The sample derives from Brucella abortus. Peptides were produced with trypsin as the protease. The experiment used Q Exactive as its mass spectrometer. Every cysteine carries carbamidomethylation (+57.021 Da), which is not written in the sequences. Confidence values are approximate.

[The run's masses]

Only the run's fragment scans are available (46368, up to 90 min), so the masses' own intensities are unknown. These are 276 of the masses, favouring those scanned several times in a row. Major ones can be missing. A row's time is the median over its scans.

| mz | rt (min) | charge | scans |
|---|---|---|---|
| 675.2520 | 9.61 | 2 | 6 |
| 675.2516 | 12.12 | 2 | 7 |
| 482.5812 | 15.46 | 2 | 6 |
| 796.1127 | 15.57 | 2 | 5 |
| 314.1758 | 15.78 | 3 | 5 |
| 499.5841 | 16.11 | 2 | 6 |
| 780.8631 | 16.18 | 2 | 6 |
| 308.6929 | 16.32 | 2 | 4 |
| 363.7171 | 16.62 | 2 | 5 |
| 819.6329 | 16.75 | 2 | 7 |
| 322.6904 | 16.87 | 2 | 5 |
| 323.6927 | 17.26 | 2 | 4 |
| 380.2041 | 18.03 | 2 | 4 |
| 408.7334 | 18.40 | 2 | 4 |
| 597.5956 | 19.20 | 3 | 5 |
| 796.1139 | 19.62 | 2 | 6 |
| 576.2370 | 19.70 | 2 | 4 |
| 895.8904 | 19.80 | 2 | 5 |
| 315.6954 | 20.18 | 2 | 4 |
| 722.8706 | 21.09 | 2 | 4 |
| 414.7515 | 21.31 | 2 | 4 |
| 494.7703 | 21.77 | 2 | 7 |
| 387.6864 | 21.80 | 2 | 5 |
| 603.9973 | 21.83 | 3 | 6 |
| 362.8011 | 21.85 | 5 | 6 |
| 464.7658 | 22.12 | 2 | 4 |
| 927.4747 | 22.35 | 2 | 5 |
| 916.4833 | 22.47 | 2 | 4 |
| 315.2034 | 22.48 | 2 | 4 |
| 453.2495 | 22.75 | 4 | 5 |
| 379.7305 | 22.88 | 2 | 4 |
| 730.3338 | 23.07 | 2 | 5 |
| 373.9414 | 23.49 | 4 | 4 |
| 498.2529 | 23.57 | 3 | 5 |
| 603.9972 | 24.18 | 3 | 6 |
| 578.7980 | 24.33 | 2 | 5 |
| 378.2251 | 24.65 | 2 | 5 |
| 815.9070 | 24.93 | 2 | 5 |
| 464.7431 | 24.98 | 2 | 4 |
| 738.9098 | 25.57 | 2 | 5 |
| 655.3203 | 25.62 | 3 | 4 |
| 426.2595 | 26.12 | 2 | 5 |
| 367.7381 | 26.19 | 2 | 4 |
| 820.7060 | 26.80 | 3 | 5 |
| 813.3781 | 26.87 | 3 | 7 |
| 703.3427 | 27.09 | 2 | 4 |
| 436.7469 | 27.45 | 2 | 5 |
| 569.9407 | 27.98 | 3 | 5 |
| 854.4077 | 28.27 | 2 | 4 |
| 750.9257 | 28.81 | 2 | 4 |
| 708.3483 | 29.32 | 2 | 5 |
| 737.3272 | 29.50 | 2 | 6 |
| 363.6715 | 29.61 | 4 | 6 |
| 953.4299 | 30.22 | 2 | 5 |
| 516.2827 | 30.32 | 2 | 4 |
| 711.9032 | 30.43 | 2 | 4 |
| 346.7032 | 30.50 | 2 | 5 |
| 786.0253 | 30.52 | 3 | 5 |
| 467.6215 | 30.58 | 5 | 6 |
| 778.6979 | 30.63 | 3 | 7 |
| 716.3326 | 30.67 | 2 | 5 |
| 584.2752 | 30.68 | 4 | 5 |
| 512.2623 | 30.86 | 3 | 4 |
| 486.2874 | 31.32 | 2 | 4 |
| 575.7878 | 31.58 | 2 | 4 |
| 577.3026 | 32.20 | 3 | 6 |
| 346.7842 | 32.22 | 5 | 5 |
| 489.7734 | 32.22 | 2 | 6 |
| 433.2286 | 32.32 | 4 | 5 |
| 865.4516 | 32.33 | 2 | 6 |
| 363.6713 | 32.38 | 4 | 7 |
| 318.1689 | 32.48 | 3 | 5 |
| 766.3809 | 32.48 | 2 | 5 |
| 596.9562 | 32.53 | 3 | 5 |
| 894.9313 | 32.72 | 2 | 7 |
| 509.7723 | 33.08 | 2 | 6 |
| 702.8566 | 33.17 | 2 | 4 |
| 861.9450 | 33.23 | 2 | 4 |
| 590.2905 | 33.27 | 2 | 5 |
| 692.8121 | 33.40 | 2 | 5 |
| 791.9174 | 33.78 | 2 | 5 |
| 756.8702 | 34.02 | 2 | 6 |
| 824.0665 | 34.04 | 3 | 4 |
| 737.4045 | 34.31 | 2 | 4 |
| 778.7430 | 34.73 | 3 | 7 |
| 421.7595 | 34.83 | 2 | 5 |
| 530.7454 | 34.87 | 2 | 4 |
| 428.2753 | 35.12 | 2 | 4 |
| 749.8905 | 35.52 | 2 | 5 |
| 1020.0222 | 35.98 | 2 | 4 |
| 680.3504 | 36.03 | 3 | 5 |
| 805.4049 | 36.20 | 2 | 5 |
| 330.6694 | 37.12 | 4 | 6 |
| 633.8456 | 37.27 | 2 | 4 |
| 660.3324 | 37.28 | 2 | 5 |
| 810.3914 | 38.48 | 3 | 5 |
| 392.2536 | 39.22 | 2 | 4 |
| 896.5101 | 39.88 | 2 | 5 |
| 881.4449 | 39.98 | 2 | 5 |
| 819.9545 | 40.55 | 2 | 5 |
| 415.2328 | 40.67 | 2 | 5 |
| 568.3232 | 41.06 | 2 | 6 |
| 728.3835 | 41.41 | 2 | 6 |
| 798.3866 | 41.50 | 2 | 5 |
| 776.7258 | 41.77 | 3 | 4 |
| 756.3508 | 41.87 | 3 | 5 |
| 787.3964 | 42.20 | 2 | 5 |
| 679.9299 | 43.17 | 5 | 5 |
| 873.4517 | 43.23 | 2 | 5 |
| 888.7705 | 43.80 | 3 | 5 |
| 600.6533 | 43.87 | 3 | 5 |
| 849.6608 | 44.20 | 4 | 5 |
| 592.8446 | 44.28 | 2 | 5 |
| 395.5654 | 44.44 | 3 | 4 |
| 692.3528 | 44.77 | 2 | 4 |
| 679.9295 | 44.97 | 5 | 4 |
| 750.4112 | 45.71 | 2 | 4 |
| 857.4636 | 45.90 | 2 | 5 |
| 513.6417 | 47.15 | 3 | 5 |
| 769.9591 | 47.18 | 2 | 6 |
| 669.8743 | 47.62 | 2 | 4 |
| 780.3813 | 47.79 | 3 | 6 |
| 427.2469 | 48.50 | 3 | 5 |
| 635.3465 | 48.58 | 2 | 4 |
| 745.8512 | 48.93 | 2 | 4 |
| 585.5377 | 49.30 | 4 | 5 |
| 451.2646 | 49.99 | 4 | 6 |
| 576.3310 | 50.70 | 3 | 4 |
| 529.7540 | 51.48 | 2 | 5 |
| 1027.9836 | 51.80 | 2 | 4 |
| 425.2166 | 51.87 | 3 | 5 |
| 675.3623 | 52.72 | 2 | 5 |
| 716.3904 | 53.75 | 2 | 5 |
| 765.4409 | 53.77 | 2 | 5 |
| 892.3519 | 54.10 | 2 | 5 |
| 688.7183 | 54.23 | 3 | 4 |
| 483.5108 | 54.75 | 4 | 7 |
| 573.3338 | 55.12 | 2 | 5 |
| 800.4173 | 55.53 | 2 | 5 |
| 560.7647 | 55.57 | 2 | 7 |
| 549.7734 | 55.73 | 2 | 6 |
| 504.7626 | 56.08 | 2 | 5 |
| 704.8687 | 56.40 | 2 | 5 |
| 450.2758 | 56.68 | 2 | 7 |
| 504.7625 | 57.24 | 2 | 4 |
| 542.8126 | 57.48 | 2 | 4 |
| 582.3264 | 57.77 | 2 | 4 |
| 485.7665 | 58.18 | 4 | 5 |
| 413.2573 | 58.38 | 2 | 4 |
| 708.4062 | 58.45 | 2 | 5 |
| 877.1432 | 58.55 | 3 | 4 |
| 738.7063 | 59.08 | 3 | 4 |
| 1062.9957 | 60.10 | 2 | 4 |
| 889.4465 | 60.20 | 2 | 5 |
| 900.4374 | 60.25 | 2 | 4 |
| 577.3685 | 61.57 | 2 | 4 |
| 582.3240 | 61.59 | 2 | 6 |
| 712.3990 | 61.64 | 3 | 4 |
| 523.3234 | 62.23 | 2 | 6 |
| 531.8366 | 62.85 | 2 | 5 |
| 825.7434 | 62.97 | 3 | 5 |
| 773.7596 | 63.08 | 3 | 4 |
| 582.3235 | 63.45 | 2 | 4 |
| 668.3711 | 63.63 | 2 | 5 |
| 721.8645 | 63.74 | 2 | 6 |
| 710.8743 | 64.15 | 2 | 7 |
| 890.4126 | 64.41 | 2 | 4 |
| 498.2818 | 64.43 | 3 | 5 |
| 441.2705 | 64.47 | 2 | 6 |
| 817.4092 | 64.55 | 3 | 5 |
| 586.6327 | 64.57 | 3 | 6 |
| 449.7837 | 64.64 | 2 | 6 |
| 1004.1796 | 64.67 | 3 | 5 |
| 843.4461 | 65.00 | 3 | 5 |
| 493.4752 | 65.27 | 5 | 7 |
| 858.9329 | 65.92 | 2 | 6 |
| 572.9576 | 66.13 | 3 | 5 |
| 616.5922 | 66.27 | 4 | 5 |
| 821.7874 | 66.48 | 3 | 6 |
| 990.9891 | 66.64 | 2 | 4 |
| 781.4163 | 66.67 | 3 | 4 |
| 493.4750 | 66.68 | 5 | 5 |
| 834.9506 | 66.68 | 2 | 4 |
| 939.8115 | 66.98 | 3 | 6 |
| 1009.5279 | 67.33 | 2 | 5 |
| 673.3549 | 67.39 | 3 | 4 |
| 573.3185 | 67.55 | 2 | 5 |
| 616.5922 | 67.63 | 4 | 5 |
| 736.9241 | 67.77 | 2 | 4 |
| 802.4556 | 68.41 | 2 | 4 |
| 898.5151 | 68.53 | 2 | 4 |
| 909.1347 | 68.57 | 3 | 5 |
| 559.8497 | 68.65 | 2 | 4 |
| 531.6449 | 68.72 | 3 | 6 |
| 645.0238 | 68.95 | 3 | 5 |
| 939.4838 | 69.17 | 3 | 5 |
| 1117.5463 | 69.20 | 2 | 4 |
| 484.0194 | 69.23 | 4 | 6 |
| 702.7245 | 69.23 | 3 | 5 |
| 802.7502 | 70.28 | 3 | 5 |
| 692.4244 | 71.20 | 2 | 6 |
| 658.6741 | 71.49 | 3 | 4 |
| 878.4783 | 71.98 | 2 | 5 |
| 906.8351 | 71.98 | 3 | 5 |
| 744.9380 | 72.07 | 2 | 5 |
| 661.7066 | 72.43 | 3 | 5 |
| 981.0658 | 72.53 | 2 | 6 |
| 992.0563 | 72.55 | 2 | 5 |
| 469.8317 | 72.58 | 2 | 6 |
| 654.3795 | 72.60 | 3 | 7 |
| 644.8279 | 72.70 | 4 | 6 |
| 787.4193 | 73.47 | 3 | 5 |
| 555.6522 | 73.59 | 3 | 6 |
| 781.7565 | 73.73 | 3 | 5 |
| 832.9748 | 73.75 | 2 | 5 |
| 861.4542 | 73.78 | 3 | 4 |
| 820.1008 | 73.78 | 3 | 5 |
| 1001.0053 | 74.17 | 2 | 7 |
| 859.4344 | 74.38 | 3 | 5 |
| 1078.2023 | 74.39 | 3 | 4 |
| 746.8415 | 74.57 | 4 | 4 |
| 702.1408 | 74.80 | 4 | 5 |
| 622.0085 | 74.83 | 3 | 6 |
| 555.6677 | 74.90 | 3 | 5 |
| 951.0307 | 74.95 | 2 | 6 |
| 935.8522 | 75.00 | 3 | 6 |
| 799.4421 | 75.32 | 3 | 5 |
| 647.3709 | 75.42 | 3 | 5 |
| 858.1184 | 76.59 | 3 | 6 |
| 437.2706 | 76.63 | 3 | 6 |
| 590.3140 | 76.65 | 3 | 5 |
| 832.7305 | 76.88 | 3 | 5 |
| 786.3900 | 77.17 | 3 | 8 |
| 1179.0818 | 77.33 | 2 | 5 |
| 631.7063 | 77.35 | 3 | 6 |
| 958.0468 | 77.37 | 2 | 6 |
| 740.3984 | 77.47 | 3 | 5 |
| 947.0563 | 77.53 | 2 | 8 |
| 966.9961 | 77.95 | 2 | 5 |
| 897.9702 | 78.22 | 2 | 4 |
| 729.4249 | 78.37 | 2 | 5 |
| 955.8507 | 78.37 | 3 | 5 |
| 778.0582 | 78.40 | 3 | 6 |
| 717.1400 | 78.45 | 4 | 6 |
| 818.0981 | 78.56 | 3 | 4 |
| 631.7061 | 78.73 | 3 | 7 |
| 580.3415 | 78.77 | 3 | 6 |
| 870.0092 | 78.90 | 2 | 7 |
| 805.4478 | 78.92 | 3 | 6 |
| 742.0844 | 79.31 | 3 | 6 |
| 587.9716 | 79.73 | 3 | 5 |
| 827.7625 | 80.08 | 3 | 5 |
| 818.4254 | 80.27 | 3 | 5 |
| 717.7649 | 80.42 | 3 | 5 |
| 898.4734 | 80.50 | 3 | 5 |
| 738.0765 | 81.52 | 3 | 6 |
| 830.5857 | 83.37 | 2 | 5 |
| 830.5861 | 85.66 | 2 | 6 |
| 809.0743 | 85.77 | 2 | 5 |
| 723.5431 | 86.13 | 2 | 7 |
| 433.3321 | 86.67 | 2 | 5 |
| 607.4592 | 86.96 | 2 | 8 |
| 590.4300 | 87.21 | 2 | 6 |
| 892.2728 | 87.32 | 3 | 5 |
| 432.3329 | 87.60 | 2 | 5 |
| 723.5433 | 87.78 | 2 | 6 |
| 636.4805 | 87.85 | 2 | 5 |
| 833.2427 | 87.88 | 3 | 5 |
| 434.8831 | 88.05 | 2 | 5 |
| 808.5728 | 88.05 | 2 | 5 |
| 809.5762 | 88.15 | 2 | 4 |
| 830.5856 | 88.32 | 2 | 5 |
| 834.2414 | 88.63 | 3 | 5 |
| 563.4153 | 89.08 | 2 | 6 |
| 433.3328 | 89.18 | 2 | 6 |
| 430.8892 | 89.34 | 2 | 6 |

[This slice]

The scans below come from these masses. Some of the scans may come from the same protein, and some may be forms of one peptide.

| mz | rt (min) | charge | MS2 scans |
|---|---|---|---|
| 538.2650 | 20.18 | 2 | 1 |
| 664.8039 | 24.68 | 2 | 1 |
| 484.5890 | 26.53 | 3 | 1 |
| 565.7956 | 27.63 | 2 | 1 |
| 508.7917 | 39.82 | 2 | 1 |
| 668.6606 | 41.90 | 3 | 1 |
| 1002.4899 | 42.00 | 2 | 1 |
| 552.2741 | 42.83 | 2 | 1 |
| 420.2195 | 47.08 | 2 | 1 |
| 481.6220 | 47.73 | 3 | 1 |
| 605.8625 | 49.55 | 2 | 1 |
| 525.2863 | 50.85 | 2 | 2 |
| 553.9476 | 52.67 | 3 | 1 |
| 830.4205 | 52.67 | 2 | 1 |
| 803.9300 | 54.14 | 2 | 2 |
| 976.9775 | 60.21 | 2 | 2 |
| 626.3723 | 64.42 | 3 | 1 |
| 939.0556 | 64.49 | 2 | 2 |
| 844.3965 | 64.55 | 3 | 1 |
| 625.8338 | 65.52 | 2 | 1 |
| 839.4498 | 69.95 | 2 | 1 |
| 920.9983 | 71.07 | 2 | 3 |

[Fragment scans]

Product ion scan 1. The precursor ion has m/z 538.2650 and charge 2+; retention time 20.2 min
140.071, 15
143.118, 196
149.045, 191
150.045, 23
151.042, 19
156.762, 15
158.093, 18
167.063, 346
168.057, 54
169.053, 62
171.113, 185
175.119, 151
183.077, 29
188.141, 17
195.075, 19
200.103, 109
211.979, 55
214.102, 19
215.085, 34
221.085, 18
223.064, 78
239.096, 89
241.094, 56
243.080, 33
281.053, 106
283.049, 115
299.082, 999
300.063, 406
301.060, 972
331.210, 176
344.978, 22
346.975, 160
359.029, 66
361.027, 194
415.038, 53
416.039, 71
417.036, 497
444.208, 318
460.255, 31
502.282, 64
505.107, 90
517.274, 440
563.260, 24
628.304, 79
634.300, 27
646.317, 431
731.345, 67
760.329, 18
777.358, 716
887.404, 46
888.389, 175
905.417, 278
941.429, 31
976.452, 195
Top candidate: VAQMEGEGVR
ID confidence: very high
Alternatives: none in contention
Fragment matches: 143.12 -> a(2), 158.09 -> y(1)-NH3, 171.11 -> b(2), 175.12 -> y(1), 331.21 -> y(3), 444.21 -> y(8)-H2O²⁺, 460.26 -> y(4), 517.27 -> y(5), 628.30 -> y(6)-H2O, 646.32 -> y(6), 760.33 -> y(7)-NH3, 777.36 -> y(7), 887.40 -> y(8)-H2O, 888.39 -> y(8)-NH3, 905.42 -> y(8), 976.45 -> y(9)

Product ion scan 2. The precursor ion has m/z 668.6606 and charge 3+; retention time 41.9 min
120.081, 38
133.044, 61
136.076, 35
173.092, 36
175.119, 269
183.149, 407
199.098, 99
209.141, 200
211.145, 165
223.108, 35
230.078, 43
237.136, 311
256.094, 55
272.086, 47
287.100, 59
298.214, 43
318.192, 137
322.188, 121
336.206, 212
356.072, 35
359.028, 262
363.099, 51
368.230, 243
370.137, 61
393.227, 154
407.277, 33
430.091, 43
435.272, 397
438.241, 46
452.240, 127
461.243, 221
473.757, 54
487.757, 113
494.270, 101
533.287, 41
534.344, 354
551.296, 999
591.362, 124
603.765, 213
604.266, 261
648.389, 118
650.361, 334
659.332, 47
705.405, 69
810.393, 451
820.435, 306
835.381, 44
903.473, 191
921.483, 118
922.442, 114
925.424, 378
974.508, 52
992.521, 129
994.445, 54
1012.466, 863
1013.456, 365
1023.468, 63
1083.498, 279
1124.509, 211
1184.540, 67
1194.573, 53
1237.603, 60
Top candidate: HVVVVGGGDTASDCVGTAFR
ID confidence: very high
Alternatives: none in contention
Fragment matches: 120.08 -> imm. F, 133.04 -> imm. C(cam), 173.09 -> int. TA, 175.12 -> y(1), 209.14 -> a(2), 230.08 -> int. GGD, 237.14 -> b(2), 287.10 -> int. GGGD, 298.21 -> int. VVV, 318.19 -> b(3)-H2O, 322.19 -> y(2), 336.21 -> b(3), 363.10 -> int. SDC, 393.23 -> y(3), 407.28 -> a(4), 435.27 -> b(4), 452.24 -> b(10)-H2O²⁺, 461.24 -> b(10)²⁺, 487.76 -> b(11)-H2O²⁺, 494.27 -> y(4), 533.29 -> y(5)-H2O, 534.34 -> b(5), 551.30 -> y(5), 591.36 -> b(6), 648.39 -> b(7), 650.36 -> y(6), 705.41 -> b(8), 810.39 -> y(7), 820.44 -> b(9), 903.47 -> b(10)-H2O, 921.48 -> b(10), 925.42 -> y(8), 974.51 -> b(11)-H2O, 992.52 -> b(11), 994.45 -> y(9)-H2O, 1012.47 -> y(9), 1083.50 -> y(10), 1184.54 -> y(11), 1194.57 -> b(13)

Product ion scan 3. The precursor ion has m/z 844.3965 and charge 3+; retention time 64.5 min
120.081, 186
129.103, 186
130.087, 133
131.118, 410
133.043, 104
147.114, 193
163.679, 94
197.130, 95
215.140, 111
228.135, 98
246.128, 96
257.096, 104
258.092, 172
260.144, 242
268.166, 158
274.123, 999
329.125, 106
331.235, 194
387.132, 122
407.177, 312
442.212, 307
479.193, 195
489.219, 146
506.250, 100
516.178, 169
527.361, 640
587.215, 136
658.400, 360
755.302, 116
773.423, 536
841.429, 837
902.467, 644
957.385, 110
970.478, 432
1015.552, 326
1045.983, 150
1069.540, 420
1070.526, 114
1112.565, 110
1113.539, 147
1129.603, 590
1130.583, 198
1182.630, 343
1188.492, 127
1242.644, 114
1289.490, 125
Top candidate: ICPAPCEEACTLNLEDMPVAIK
ID confidence: very high
Alternatives: none in contention
Fragment matches: 129.10 -> y(1)-H2O, 130.09 -> y(1)-NH3, 133.04 -> imm. C(cam), 147.11 -> y(1), 197.13 -> int. PV, 215.14 -> int. TL, 228.14 -> int. LN, 246.13 -> a(2), 258.09 -> int. CP, 268.17 -> int. PVA, 274.12 -> b(2), 331.24 -> y(3), 387.13 -> int. PCE, 442.21 -> b(4), 516.18 -> int. PCEE, 527.36 -> y(5), 587.22 -> int. PCEEA, 658.40 -> y(6), 773.42 -> y(7), 902.47 -> y(8), 957.39 -> b(8), 1015.55 -> y(9), 1112.57 -> y(10)-NH3, 1129.60 -> y(10), 1289.49 -> b(11)

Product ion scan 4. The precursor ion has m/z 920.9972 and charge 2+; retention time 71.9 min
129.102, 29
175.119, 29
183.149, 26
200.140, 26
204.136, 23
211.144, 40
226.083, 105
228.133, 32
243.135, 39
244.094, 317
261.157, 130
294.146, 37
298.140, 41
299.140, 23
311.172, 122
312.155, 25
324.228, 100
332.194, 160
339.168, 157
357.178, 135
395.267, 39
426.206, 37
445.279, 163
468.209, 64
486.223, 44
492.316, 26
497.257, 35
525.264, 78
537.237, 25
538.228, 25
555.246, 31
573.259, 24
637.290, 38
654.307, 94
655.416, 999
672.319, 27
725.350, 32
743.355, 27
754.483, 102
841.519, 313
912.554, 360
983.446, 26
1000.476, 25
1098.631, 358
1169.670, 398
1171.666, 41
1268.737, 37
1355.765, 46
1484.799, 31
Top candidate: ENIESVAWASVPILAGGK
ID confidence: very high
Alternatives: none in contention
Fragment matches: 129.10 -> y(1)-H2O, 183.15 -> int. PI-CO, 200.14 -> int. NI-CO, 204.14 -> y(2), 211.14 -> int. PI, 226.08 -> b(2)-H2O, 228.13 -> int. NI, 243.14 -> int. IE, 244.09 -> b(2), 261.16 -> y(3), 324.23 -> int. PIL, 332.19 -> y(4), 339.17 -> b(3)-H2O, 357.18 -> b(3), 395.27 -> int. PILA, 445.28 -> y(5), 468.21 -> b(4)-H2O, 486.22 -> b(4), 555.25 -> b(5)-H2O, 573.26 -> b(5), 654.31 -> b(6)-H2O, 655.42 -> y(7), 672.32 -> b(6), 725.35 -> b(7)-H2O, 743.36 -> b(7), 754.48 -> y(8), 841.52 -> y(9), 912.55 -> y(10), 983.45 -> b(9)-NH3, 1000.48 -> b(9), 1098.63 -> y(11), 1169.67 -> y(12), 1268.74 -> y(13), 1355.77 -> y(14), 1484.80 -> y(15)

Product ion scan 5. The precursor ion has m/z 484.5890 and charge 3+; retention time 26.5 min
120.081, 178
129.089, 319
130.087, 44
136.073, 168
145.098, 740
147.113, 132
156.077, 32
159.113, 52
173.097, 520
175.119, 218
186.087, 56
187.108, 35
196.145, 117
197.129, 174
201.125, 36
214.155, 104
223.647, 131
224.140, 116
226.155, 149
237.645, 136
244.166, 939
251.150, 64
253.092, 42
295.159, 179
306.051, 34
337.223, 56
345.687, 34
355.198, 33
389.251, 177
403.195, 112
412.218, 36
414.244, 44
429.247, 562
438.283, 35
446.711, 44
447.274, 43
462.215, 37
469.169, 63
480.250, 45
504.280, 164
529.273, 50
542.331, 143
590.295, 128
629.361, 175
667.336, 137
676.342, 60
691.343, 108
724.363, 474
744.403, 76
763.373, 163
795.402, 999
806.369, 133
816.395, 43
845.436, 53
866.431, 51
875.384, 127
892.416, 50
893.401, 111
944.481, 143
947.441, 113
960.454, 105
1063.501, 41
Top candidate: QIIHDTDSIGQPK
ID confidence: very high
Alternatives: none in contention
Fragment matches: 130.09 -> y(1)-NH3, 147.11 -> y(1), 214.16 -> a(2), 224.14 -> b(2)-H2O, 226.16 -> y(2)-H2O, 237.65 -> b(4)-H2O²⁺, 244.17 -> y(2), 295.16 -> b(5)-H2O²⁺, 337.22 -> b(3)-H2O, 345.69 -> b(6)-H2O²⁺, 355.20 -> y(3)-NH3, 403.20 -> b(7)-H2O²⁺, 412.22 -> y(4)-NH3, 429.25 -> y(4), 446.71 -> b(8)-H2O²⁺, 469.17 -> int. HDTD, 542.33 -> y(5), 590.30 -> b(5)-NH3, 629.36 -> y(6), 691.34 -> b(6)-NH3, 806.37 -> b(7)-NH3, 845.44 -> y(8), 892.42 -> b(8)-H2O, 893.40 -> b(8)-NH3, 960.45 -> y(9), 1063.50 -> b(10)-NH3
Probable second peptide in the scan: TAAGYDLTR/2 at m/z 484.25, with 175.12 -> y(1), 389.25 -> y(3), 504.28 -> y(4), 724.36 -> y(6), 795.40 -> y(7)

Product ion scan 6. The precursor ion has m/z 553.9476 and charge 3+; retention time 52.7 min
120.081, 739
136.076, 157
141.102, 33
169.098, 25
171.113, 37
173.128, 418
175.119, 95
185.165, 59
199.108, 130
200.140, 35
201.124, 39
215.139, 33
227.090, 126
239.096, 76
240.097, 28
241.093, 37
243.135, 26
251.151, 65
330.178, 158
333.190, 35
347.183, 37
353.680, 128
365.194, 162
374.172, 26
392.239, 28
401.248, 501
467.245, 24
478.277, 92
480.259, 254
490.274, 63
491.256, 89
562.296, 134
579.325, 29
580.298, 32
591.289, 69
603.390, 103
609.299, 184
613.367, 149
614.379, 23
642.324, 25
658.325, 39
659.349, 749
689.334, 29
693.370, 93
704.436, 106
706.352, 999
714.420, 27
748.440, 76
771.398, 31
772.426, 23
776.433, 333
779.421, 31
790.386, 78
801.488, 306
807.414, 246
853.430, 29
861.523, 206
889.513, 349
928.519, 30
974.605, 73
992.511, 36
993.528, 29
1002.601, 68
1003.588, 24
Top candidate: NLHLTNNFPEFTGR
ID confidence: very high
Alternatives: none in contention
Fragment matches: 120.08 -> imm. F, 175.12 -> y(1), 200.14 -> a(2), 215.14 -> int. LT, 251.15 -> int. LH, 333.19 -> y(3), 347.18 -> b(6)²⁺, 353.68 -> y(6)²⁺, 365.19 -> b(3), 374.17 -> int. FPE, 478.28 -> b(4), 480.26 -> y(4), 562.30 -> b(5)-NH3, 579.33 -> b(5), 591.29 -> y(5)-H2O, 609.30 -> y(5), 689.33 -> y(6)-NH3, 693.37 -> b(6), 706.35 -> y(6), 779.42 -> a(7), 790.39 -> b(7)-NH3, 807.41 -> b(7), 853.43 -> y(7)
Probable second peptide in the scan: RLETLYLLPASQTR/3 at m/z 554.32, with 491.26 -> y(4), 613.37 -> b(5), 659.35 -> y(6), 776.43 -> b(6), 889.51 -> b(7), 1002.60 -> b(8)

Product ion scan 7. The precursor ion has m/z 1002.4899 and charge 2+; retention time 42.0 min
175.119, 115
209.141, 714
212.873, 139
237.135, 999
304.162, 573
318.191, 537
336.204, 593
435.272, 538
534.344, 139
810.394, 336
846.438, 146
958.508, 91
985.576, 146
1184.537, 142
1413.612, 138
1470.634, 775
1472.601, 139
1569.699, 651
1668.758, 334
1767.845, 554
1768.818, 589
The same neutral mass as scan 2, at another charge and at about the same time. Shared peaks include that scan's b(2), b(3), b(4), b(5), y(1), y(7) and y(11).
Top candidate: HVVVVGGGDTASDCVGTAFR
ID confidence: high
Alternatives: none in contention
Fragment matches: 175.12 -> y(1), 209.14 -> a(2), 237.14 -> b(2), 318.19 -> b(3)-H2O, 336.20 -> b(3), 435.27 -> b(4), 534.34 -> b(5), 810.39 -> y(7), 1184.54 -> y(11), 1413.61 -> y(14), 1470.63 -> y(15), 1569.70 -> y(16), 1668.76 -> y(17), 1767.85 -> y(18)

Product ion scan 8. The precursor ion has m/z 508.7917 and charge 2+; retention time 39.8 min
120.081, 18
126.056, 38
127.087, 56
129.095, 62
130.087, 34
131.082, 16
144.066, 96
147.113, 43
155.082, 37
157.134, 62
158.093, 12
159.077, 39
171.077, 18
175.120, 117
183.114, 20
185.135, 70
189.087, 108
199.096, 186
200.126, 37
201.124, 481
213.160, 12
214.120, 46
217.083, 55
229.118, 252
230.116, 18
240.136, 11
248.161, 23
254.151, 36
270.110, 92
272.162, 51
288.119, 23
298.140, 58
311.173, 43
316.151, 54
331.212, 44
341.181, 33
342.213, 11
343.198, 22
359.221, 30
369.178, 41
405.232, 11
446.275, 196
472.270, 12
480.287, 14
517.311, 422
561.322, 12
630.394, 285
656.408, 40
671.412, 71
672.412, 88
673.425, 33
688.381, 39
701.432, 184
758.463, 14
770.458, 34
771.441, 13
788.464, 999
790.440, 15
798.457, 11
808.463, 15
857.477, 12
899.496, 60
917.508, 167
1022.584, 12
Top candidate: VESALASIAR
ID confidence: very high
Alternatives: none in contention
Fragment matches: 131.08 -> int. SA-CO, 158.09 -> y(1)-NH3, 159.08 -> int. SA, 175.12 -> y(1), 189.09 -> int. ES-CO, 201.12 -> a(2), 217.08 -> int. ES, 229.12 -> b(2), 254.15 -> int. SAL-H2O, 270.11 -> int. ESA-H2O, 272.16 -> int. SAL, 288.12 -> int. ESA, 298.14 -> b(3)-H2O, 316.15 -> b(3), 342.21 -> y(3)-NH3, 343.20 -> int. SALA, 369.18 -> b(4)-H2O, 446.28 -> y(4), 517.31 -> y(5), 630.39 -> y(6), 701.43 -> y(7), 770.46 -> y(8)-H2O, 771.44 -> y(8)-NH3, 788.46 -> y(8), 899.50 -> y(9)-H2O, 917.51 -> y(9)

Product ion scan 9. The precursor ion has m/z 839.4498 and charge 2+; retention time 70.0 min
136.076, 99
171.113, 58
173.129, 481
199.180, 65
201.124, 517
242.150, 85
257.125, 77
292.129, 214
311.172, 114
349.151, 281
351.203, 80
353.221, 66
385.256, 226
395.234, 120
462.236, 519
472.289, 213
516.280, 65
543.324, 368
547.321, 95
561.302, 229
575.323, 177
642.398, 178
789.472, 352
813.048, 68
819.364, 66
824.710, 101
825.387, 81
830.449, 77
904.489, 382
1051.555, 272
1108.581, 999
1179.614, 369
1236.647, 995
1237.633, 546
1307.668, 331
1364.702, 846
Top candidate: SLIGAGAGFDFVASPLR
ID confidence: very high
Alternatives: none in contention
Fragment matches: 171.11 -> int. IG, 173.13 -> a(2), 201.12 -> b(2), 242.15 -> int. IGA, 257.13 -> int. GAGA, 353.22 -> b(4)-H2O, 385.26 -> y(3), 472.29 -> y(4), 543.32 -> y(5), 642.40 -> y(6), 789.47 -> y(7), 830.45 -> prec-H2O²⁺, 904.49 -> y(8), 1051.56 -> y(9), 1108.58 -> y(10), 1179.61 -> y(11), 1236.65 -> y(12), 1307.67 -> y(13), 1364.70 -> y(14)

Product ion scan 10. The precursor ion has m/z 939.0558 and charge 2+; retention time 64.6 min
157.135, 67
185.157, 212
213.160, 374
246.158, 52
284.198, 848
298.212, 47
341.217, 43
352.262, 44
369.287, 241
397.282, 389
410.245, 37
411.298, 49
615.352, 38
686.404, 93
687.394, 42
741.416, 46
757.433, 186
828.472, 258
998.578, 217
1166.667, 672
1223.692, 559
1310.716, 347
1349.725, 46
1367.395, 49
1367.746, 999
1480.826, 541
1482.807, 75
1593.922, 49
Top candidate: LVAIIGSGPAGLAAAQQLAR
ID confidence: very high
Alternatives: none in contention
Fragment matches: 213.16 -> b(2), 246.16 -> y(2), 284.20 -> b(3), 298.21 -> int. AII, 369.29 -> a(4), 397.28 -> b(4), 615.35 -> y(5), 686.40 -> y(6), 757.43 -> y(7), 828.47 -> y(8), 998.58 -> y(10), 1166.67 -> y(12), 1223.69 -> y(13), 1310.72 -> y(14), 1349.73 -> y(15)-H2O, 1367.75 -> y(15), 1480.83 -> y(16), 1593.92 -> y(17)

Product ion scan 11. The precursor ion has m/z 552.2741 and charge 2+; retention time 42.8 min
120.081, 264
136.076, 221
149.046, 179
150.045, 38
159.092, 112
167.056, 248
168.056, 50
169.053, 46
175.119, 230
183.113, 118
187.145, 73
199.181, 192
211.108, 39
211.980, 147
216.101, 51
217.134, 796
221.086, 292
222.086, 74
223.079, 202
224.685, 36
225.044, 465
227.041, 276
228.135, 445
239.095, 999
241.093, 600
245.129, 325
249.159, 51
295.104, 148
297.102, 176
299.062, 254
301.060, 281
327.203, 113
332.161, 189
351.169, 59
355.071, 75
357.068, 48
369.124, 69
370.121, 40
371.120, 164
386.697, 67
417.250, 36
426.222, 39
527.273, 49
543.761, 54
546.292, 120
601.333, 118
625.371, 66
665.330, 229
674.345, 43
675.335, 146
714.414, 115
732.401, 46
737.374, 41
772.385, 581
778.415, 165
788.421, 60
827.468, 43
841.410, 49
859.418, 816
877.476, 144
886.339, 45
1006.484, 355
Top candidate: PFSPEELER
ID confidence: very high
Alternatives: none in contention
Fragment matches: 120.08 -> imm. F, 175.12 -> y(1), 217.13 -> a(2), 245.13 -> b(2), 332.16 -> b(3), 386.70 -> y(6)²⁺, 417.25 -> y(3), 543.76 -> prec-NH3²⁺, 546.29 -> y(4), 675.34 -> y(5), 772.39 -> y(6), 841.41 -> y(7)-H2O, 859.42 -> y(7), 1006.48 -> y(8)

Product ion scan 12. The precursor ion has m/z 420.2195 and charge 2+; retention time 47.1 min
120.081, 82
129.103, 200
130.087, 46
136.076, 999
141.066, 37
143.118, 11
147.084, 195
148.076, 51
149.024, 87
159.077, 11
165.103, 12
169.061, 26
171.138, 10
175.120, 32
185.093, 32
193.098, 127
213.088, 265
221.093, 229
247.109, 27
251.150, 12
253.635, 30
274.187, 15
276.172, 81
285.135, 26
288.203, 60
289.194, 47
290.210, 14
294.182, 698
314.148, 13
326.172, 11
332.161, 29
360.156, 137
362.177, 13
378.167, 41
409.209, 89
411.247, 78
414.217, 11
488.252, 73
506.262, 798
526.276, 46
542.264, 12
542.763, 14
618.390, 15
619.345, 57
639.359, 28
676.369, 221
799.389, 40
Top candidate: YGIPDFK
ID confidence: very high
Alternatives: none in contention
Fragment matches: 120.08 -> imm. F, 129.10 -> y(1)-H2O, 130.09 -> y(1)-NH3, 136.08 -> imm. Y, 185.09 -> int. PD-CO, 193.10 -> a(2), 213.09 -> int. PD, 221.09 -> b(2), 253.64 -> y(4)²⁺, 276.17 -> y(2)-H2O, 294.18 -> y(2), 326.17 -> int. IPD, 360.16 -> int. PDF, 409.21 -> y(3), 488.25 -> y(4)-H2O, 506.26 -> y(4), 619.35 -> y(5), 676.37 -> y(6)

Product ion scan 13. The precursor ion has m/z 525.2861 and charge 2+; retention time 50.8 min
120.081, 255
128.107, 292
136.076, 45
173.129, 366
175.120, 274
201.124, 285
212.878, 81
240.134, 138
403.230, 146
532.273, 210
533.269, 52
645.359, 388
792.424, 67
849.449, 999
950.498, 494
Top candidate: VTGFLEIDR
ID confidence: very high
Alternatives: none in contention
Fragment matches: 120.08 -> imm. F, 173.13 -> a(2), 175.12 -> y(1), 201.12 -> b(2), 240.13 -> b(3)-H2O, 403.23 -> y(3), 532.27 -> y(4), 645.36 -> y(5), 792.42 -> y(6), 849.45 -> y(7), 950.50 -> y(8)

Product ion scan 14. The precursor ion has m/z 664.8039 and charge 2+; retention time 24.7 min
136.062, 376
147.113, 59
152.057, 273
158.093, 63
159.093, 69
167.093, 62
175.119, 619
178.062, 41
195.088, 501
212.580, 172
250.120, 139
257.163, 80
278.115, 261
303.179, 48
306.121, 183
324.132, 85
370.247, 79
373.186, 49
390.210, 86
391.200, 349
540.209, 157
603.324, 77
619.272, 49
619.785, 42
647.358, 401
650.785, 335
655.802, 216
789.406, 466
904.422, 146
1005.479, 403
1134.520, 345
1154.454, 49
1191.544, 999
Top candidate: HGETDWNVSQR
ID confidence: very high
Alternatives: none in contention
Fragment matches: 158.09 -> y(1)-NH3, 159.09 -> imm. W, 167.09 -> a(2), 175.12 -> y(1), 195.09 -> b(2), 303.18 -> y(2), 306.12 -> b(3)-H2O, 324.13 -> b(3), 373.19 -> y(3)-NH3, 390.21 -> y(3), 540.21 -> b(5), 603.32 -> y(5), 655.80 -> prec-H2O²⁺, 789.41 -> y(6), 904.42 -> y(7), 1005.48 -> y(8), 1134.52 -> y(9), 1191.54 -> y(10)

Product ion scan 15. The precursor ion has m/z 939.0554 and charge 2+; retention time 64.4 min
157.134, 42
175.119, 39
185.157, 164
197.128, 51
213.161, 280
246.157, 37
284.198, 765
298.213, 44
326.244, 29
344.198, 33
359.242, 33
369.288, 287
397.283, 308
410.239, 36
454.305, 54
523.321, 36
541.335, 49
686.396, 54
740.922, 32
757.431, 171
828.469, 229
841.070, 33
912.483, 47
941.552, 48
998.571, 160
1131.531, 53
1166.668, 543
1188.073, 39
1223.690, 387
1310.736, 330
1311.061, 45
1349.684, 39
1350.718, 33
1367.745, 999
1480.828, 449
The same precursor as scan 10 and at about the same time. The peaks in common include that scan's y(7), y(8), y(10), y(12), y(13), y(14), y(15) and y(16).
Top candidate: LVAIIGSGPAGLAAAQQLAR
ID confidence: very high
Alternatives: none in contention
Fragment matches: 175.12 -> y(1), 213.16 -> b(2), 246.16 -> y(2), 284.20 -> b(3), 298.21 -> int. AII, 359.24 -> y(3), 369.29 -> a(4), 397.28 -> b(4), 410.24 -> int. PAGLA, 686.40 -> y(6), 740.92 -> y(16)²⁺, 757.43 -> y(7), 828.47 -> y(8), 941.55 -> y(9), 998.57 -> y(10), 1166.67 -> y(12), 1223.69 -> y(13), 1310.74 -> y(14), 1350.72 -> y(15)-NH3, 1367.75 -> y(15), 1480.83 -> y(16)

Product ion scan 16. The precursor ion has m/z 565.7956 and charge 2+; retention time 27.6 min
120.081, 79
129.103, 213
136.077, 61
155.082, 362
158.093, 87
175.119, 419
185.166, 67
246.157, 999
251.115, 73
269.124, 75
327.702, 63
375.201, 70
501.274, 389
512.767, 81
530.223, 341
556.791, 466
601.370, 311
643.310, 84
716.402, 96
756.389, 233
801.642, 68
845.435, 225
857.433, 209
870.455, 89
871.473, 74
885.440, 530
Top candidate: EREDLLEAR
ID confidence: very high
Alternatives: none in contention
Fragment matches: 158.09 -> y(1)-NH3, 175.12 -> y(1), 246.16 -> y(2), 269.12 -> b(2)-NH3, 375.20 -> y(3), 501.27 -> y(8)²⁺, 530.22 -> b(4), 556.79 -> prec-H2O²⁺, 601.37 -> y(5), 643.31 -> b(5), 716.40 -> y(6), 756.39 -> b(6), 845.44 -> y(7), 885.44 -> b(7)

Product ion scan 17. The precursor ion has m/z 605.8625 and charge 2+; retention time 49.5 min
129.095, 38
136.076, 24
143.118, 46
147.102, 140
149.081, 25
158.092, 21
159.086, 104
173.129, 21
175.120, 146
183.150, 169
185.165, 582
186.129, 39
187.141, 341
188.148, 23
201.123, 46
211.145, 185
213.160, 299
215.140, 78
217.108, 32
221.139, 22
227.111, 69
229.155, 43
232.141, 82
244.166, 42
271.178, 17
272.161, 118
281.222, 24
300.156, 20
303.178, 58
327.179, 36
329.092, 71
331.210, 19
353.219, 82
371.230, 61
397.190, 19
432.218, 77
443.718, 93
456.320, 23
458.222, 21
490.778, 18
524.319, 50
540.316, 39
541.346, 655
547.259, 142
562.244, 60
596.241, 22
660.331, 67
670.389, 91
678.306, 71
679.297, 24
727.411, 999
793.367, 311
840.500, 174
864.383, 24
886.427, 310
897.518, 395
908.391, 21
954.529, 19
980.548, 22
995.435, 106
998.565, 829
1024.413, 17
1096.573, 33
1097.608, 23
Top candidate: LVTGIGEPLVGR
ID confidence: very high
Alternatives: none in contention
Fragment matches: 158.09 -> y(1)-NH3, 173.13 -> int. VT-CO, 175.12 -> y(1), 183.15 -> int. PL-CO, 185.17 -> a(2), 201.12 -> int. VT, 211.15 -> int. PL, 213.16 -> b(2), 232.14 -> y(2), 272.16 -> int. TGI, 300.16 -> int. IGE, 331.21 -> y(3), 353.22 -> b(4)-H2O, 371.23 -> b(4), 490.78 -> y(10)-H2O²⁺, 524.32 -> y(5)-NH3, 540.32 -> y(11)-H2O²⁺, 541.35 -> y(5), 727.41 -> y(7), 840.50 -> y(8), 897.52 -> y(9), 980.55 -> y(10)-H2O, 998.57 -> y(10)

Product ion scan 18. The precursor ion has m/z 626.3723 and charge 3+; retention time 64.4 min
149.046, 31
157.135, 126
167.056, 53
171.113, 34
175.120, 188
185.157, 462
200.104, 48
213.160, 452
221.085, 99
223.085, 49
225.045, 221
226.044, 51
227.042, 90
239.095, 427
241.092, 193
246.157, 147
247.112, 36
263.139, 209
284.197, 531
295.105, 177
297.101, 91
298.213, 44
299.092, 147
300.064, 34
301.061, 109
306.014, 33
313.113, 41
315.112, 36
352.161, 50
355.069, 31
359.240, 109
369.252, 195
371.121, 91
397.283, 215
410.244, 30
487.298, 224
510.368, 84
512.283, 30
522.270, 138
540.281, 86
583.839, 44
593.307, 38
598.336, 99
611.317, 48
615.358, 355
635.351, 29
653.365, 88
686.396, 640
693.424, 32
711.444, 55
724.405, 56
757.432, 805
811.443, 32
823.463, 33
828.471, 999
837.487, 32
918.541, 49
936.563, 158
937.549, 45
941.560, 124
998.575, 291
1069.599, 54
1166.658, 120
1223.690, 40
The same neutral mass as scan 15, in a different charge state and at about the same time. Recurring here: that scan's y(3), y(6), y(7), y(8), y(9), y(10), y(12) and y(13).
Top candidate: LVAIIGSGPAGLAAAQQLAR
ID confidence: very high
Alternatives: none in contention
Fragment matches: 171.11 -> int. VA, 175.12 -> y(1), 200.10 -> int. AQ, 213.16 -> b(2), 246.16 -> y(2), 284.20 -> b(3), 298.21 -> int. AII, 359.24 -> y(3), 397.28 -> b(4), 410.24 -> int. PAGLA, 487.30 -> y(4), 510.37 -> b(5), 583.84 -> y(12)²⁺, 598.34 -> y(5)-NH3, 615.36 -> y(5), 686.40 -> y(6), 693.42 -> b(8)-H2O, 711.44 -> b(8), 757.43 -> y(7), 811.44 -> y(8)-NH3, 828.47 -> y(8), 918.54 -> b(11)-H2O, 936.56 -> b(11), 941.56 -> y(9), 998.58 -> y(10), 1166.66 -> y(12), 1223.69 -> y(13)

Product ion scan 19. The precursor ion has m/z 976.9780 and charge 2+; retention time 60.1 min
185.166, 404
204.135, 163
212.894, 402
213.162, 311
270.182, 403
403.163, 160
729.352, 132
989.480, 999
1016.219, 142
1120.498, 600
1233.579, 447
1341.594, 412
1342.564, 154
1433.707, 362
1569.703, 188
Top candidate: FDGTVTVLMPYANGPDGAK
ID confidence: high
Alternatives: none in contention
Fragment matches: 403.16 -> b(4)-H2O, 729.35 -> y(8), 989.48 -> y(10), 1120.50 -> y(11), 1233.58 -> y(12), 1433.71 -> y(14)

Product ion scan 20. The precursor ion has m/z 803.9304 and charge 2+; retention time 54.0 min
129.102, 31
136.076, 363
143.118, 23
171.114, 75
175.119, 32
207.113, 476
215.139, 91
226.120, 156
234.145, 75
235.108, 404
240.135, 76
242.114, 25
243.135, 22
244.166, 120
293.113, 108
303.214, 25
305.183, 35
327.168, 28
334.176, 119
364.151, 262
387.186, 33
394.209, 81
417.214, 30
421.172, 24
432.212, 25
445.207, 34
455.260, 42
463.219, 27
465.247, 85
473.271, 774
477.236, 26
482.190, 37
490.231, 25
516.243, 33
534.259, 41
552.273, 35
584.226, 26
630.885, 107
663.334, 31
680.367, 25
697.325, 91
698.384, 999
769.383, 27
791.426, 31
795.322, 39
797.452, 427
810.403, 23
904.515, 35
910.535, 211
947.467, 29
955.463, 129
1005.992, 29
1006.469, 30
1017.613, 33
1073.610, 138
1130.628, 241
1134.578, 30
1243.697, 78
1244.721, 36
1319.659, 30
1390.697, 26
Top candidate: AYELGYIVPQPAASK
ID confidence: very high
Alternatives: none in contention
Fragment matches: 129.10 -> y(1)-H2O, 136.08 -> imm. Y, 143.12 -> int. LG-CO, 171.11 -> int. LG, 207.11 -> a(2), 215.14 -> int. EL-CO, 226.12 -> int. PQ, 234.15 -> y(2), 235.11 -> b(2), 240.14 -> int. PAA, 243.14 -> int. EL, 293.11 -> int. YE, 305.18 -> y(3), 327.17 -> int. PAAS, 334.18 -> int. LGY, 364.15 -> b(3), 394.21 -> int. PQPA, 455.26 -> y(5)-H2O, 463.22 -> int. YELG, 465.25 -> int. PQPAA, 473.27 -> y(5), 477.24 -> b(4), 516.24 -> b(5)-H2O, 534.26 -> b(5), 680.37 -> y(7)-H2O, 697.33 -> b(6), 698.38 -> y(7), 797.45 -> y(8), 810.40 -> b(7), 910.54 -> y(9), 1073.61 -> y(10), 1130.63 -> y(11), 1134.58 -> b(10), 1243.70 -> y(12)

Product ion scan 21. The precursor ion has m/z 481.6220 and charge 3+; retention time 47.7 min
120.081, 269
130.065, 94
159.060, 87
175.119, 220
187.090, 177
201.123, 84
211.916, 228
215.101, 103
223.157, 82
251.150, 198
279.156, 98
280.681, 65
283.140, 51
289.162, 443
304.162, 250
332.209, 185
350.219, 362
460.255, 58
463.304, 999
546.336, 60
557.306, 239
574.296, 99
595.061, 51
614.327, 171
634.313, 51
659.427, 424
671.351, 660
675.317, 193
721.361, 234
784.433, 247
Top candidate: HIVLPVIGGPGQQK
ID confidence: very high
Alternatives: none in contention
Fragment matches: 223.16 -> a(2), 251.15 -> b(2), 279.16 -> y(5)²⁺, 280.68 -> b(5)²⁺, 283.14 -> int. PGQ, 332.21 -> b(3)-H2O, 350.22 -> b(3), 460.26 -> y(4), 463.30 -> b(4), 557.31 -> y(5), 614.33 -> y(6), 659.43 -> b(6), 671.35 -> y(7), 784.43 -> y(8)

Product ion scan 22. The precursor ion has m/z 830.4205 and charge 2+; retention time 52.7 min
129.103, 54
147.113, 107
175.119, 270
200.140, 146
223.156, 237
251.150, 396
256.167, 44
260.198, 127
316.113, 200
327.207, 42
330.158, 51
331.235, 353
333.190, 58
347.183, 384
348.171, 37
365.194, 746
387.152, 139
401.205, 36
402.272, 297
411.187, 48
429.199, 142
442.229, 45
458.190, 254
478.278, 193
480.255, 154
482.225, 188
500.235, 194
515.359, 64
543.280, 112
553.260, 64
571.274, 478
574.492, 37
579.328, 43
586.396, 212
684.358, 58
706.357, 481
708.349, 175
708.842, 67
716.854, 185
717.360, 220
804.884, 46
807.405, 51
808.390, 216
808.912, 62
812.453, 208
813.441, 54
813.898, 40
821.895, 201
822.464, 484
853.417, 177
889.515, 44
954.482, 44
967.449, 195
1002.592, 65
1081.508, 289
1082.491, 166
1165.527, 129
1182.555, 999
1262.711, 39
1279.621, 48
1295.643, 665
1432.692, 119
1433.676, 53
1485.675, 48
Same neutral mass as scan 6, in a different charge state and at about the same time. Recurring here: that scan's b(4), b(5), b(7), y(1), y(3), y(4), y(6) and y(7).
Top candidate: NLHLTNNFPEFTGR
ID confidence: very high
Alternatives: none in contention
Fragment matches: 175.12 -> y(1), 200.14 -> a(2), 223.16 -> int. LH-CO, 251.15 -> int. LH, 333.19 -> y(3), 347.18 -> b(3)-H2O, 348.17 -> b(3)-NH3, 365.19 -> b(3), 478.28 -> b(4), 480.26 -> y(4), 579.33 -> b(5), 706.36 -> y(6), 708.35 -> y(12)-NH3²⁺, 716.85 -> y(12)²⁺, 717.36 -> y(12)²⁺ isotope, 807.41 -> b(7), 821.90 -> prec-NH3²⁺, 853.42 -> y(7), 954.48 -> b(8), 967.45 -> y(8), 1081.51 -> y(9), 1165.53 -> y(10)-NH3, 1182.56 -> y(10), 1295.64 -> y(11), 1432.69 -> y(12)

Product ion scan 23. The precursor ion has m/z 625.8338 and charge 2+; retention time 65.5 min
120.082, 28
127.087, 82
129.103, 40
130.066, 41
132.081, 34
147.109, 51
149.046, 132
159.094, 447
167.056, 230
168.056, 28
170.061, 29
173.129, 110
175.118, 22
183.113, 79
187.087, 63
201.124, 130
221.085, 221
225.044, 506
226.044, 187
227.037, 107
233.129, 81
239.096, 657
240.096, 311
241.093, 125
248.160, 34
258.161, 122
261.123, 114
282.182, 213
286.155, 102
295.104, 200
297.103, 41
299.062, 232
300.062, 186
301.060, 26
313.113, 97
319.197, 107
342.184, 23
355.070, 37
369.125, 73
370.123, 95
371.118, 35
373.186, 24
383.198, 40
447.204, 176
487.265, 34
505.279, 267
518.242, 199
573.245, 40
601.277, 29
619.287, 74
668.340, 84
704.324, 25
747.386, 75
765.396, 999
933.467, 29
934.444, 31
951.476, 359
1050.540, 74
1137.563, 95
Top candidate: LSVWPYWATK
ID confidence: very high
Alternatives: none in contention
Fragment matches: 129.10 -> y(1)-H2O, 159.09 -> imm. W, 173.13 -> a(2), 183.11 -> b(2)-H2O, 201.12 -> b(2), 248.16 -> y(2), 282.18 -> b(3)-H2O, 319.20 -> y(3), 373.19 -> int. SVW, 383.20 -> y(6)²⁺, 447.20 -> int. WPY, 487.27 -> y(4)-H2O, 505.28 -> y(4), 518.24 -> int. PYWA, 619.29 -> int. PYWAT, 668.34 -> y(5), 747.39 -> y(6)-H2O, 765.40 -> y(6), 933.47 -> y(7)-H2O, 934.44 -> y(7)-NH3, 951.48 -> y(7), 1050.54 -> y(8), 1137.56 -> y(9)

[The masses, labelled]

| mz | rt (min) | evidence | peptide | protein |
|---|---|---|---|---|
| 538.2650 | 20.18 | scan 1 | VAQMEGEGVR | gltD |
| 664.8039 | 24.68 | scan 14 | HGETDWNVSQR | Phosphoglycerate mutase family (Q57EU4) |
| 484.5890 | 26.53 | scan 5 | QIIHDTDSIGQPK | moeB |
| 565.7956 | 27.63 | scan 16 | EREDLLEAR | Phosphoglycerate mutase family (Q57EU4) |
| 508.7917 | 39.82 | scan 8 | VESALASIAR | moeB |
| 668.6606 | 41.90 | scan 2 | HVVVVGGGDTASDCVGTAFR | gltD |
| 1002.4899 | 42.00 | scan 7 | HVVVVGGGDTASDCVGTAFR | gltD |
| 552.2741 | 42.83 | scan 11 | PFSPEELER | moeB |
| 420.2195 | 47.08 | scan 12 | YGIPDFK | gltD |
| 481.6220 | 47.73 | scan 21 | HIVLPVIGGPGQQK | moeB |
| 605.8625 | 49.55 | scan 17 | LVTGIGEPLVGR | moeB |
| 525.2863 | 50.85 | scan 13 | VTGFLEIDR | gltD |
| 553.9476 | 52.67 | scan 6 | NLHLTNNFPEFTGR | gltD |
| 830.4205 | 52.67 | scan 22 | NLHLTNNFPEFTGR | gltD |
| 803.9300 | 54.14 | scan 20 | AYELGYIVPQPAASK | gltD |
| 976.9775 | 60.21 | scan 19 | FDGTVTVLMPYANGPDGAK | moeB |
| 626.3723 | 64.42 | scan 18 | LVAIIGSGPAGLAAAQQLAR | gltD |
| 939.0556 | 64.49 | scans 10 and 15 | LVAIIGSGPAGLAAAQQLAR | gltD |
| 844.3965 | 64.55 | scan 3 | ICPAPCEEACTLNLEDMPVAIK | gltD |
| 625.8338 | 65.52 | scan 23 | LSVWPYWATK | gltD |
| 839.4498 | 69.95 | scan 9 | SLIGAGAGFDFVASPLR | Phosphoglycerate mutase family (Q57EU4) |
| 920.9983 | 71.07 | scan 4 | ENIESVAWASVPILAGGK | gltD |

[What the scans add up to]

- Scans 1, 2, 3, 4, 6, 7, 10, 12, 13, 15, 18, 20, 22 and 23: 10 peptides of GltD, glutamate synthase, small subunit (gltD, Q57A28). These scans cover residues 4-12, 84-119, 129-143, 147-166, 186-192, 202-211, 273-310 and 332-341 of its 484 residues.
- Scans 5, 8, 11, 17, 19 and 21: 6 peptides of Molybdopterin-synthase adenylyltransferase (moeB, Q57G07). These scans cover residues 11-19, 23-36, 82-104, 165-183 and 227-238 of its 260 residues.
- Scans 9, 14 and 16: 3 peptides of Phosphoglycerate mutase family (BruAb1_0444, Q57EU4). These scans cover residues 11-21, 47-63 and 108-116 of its 196 residues.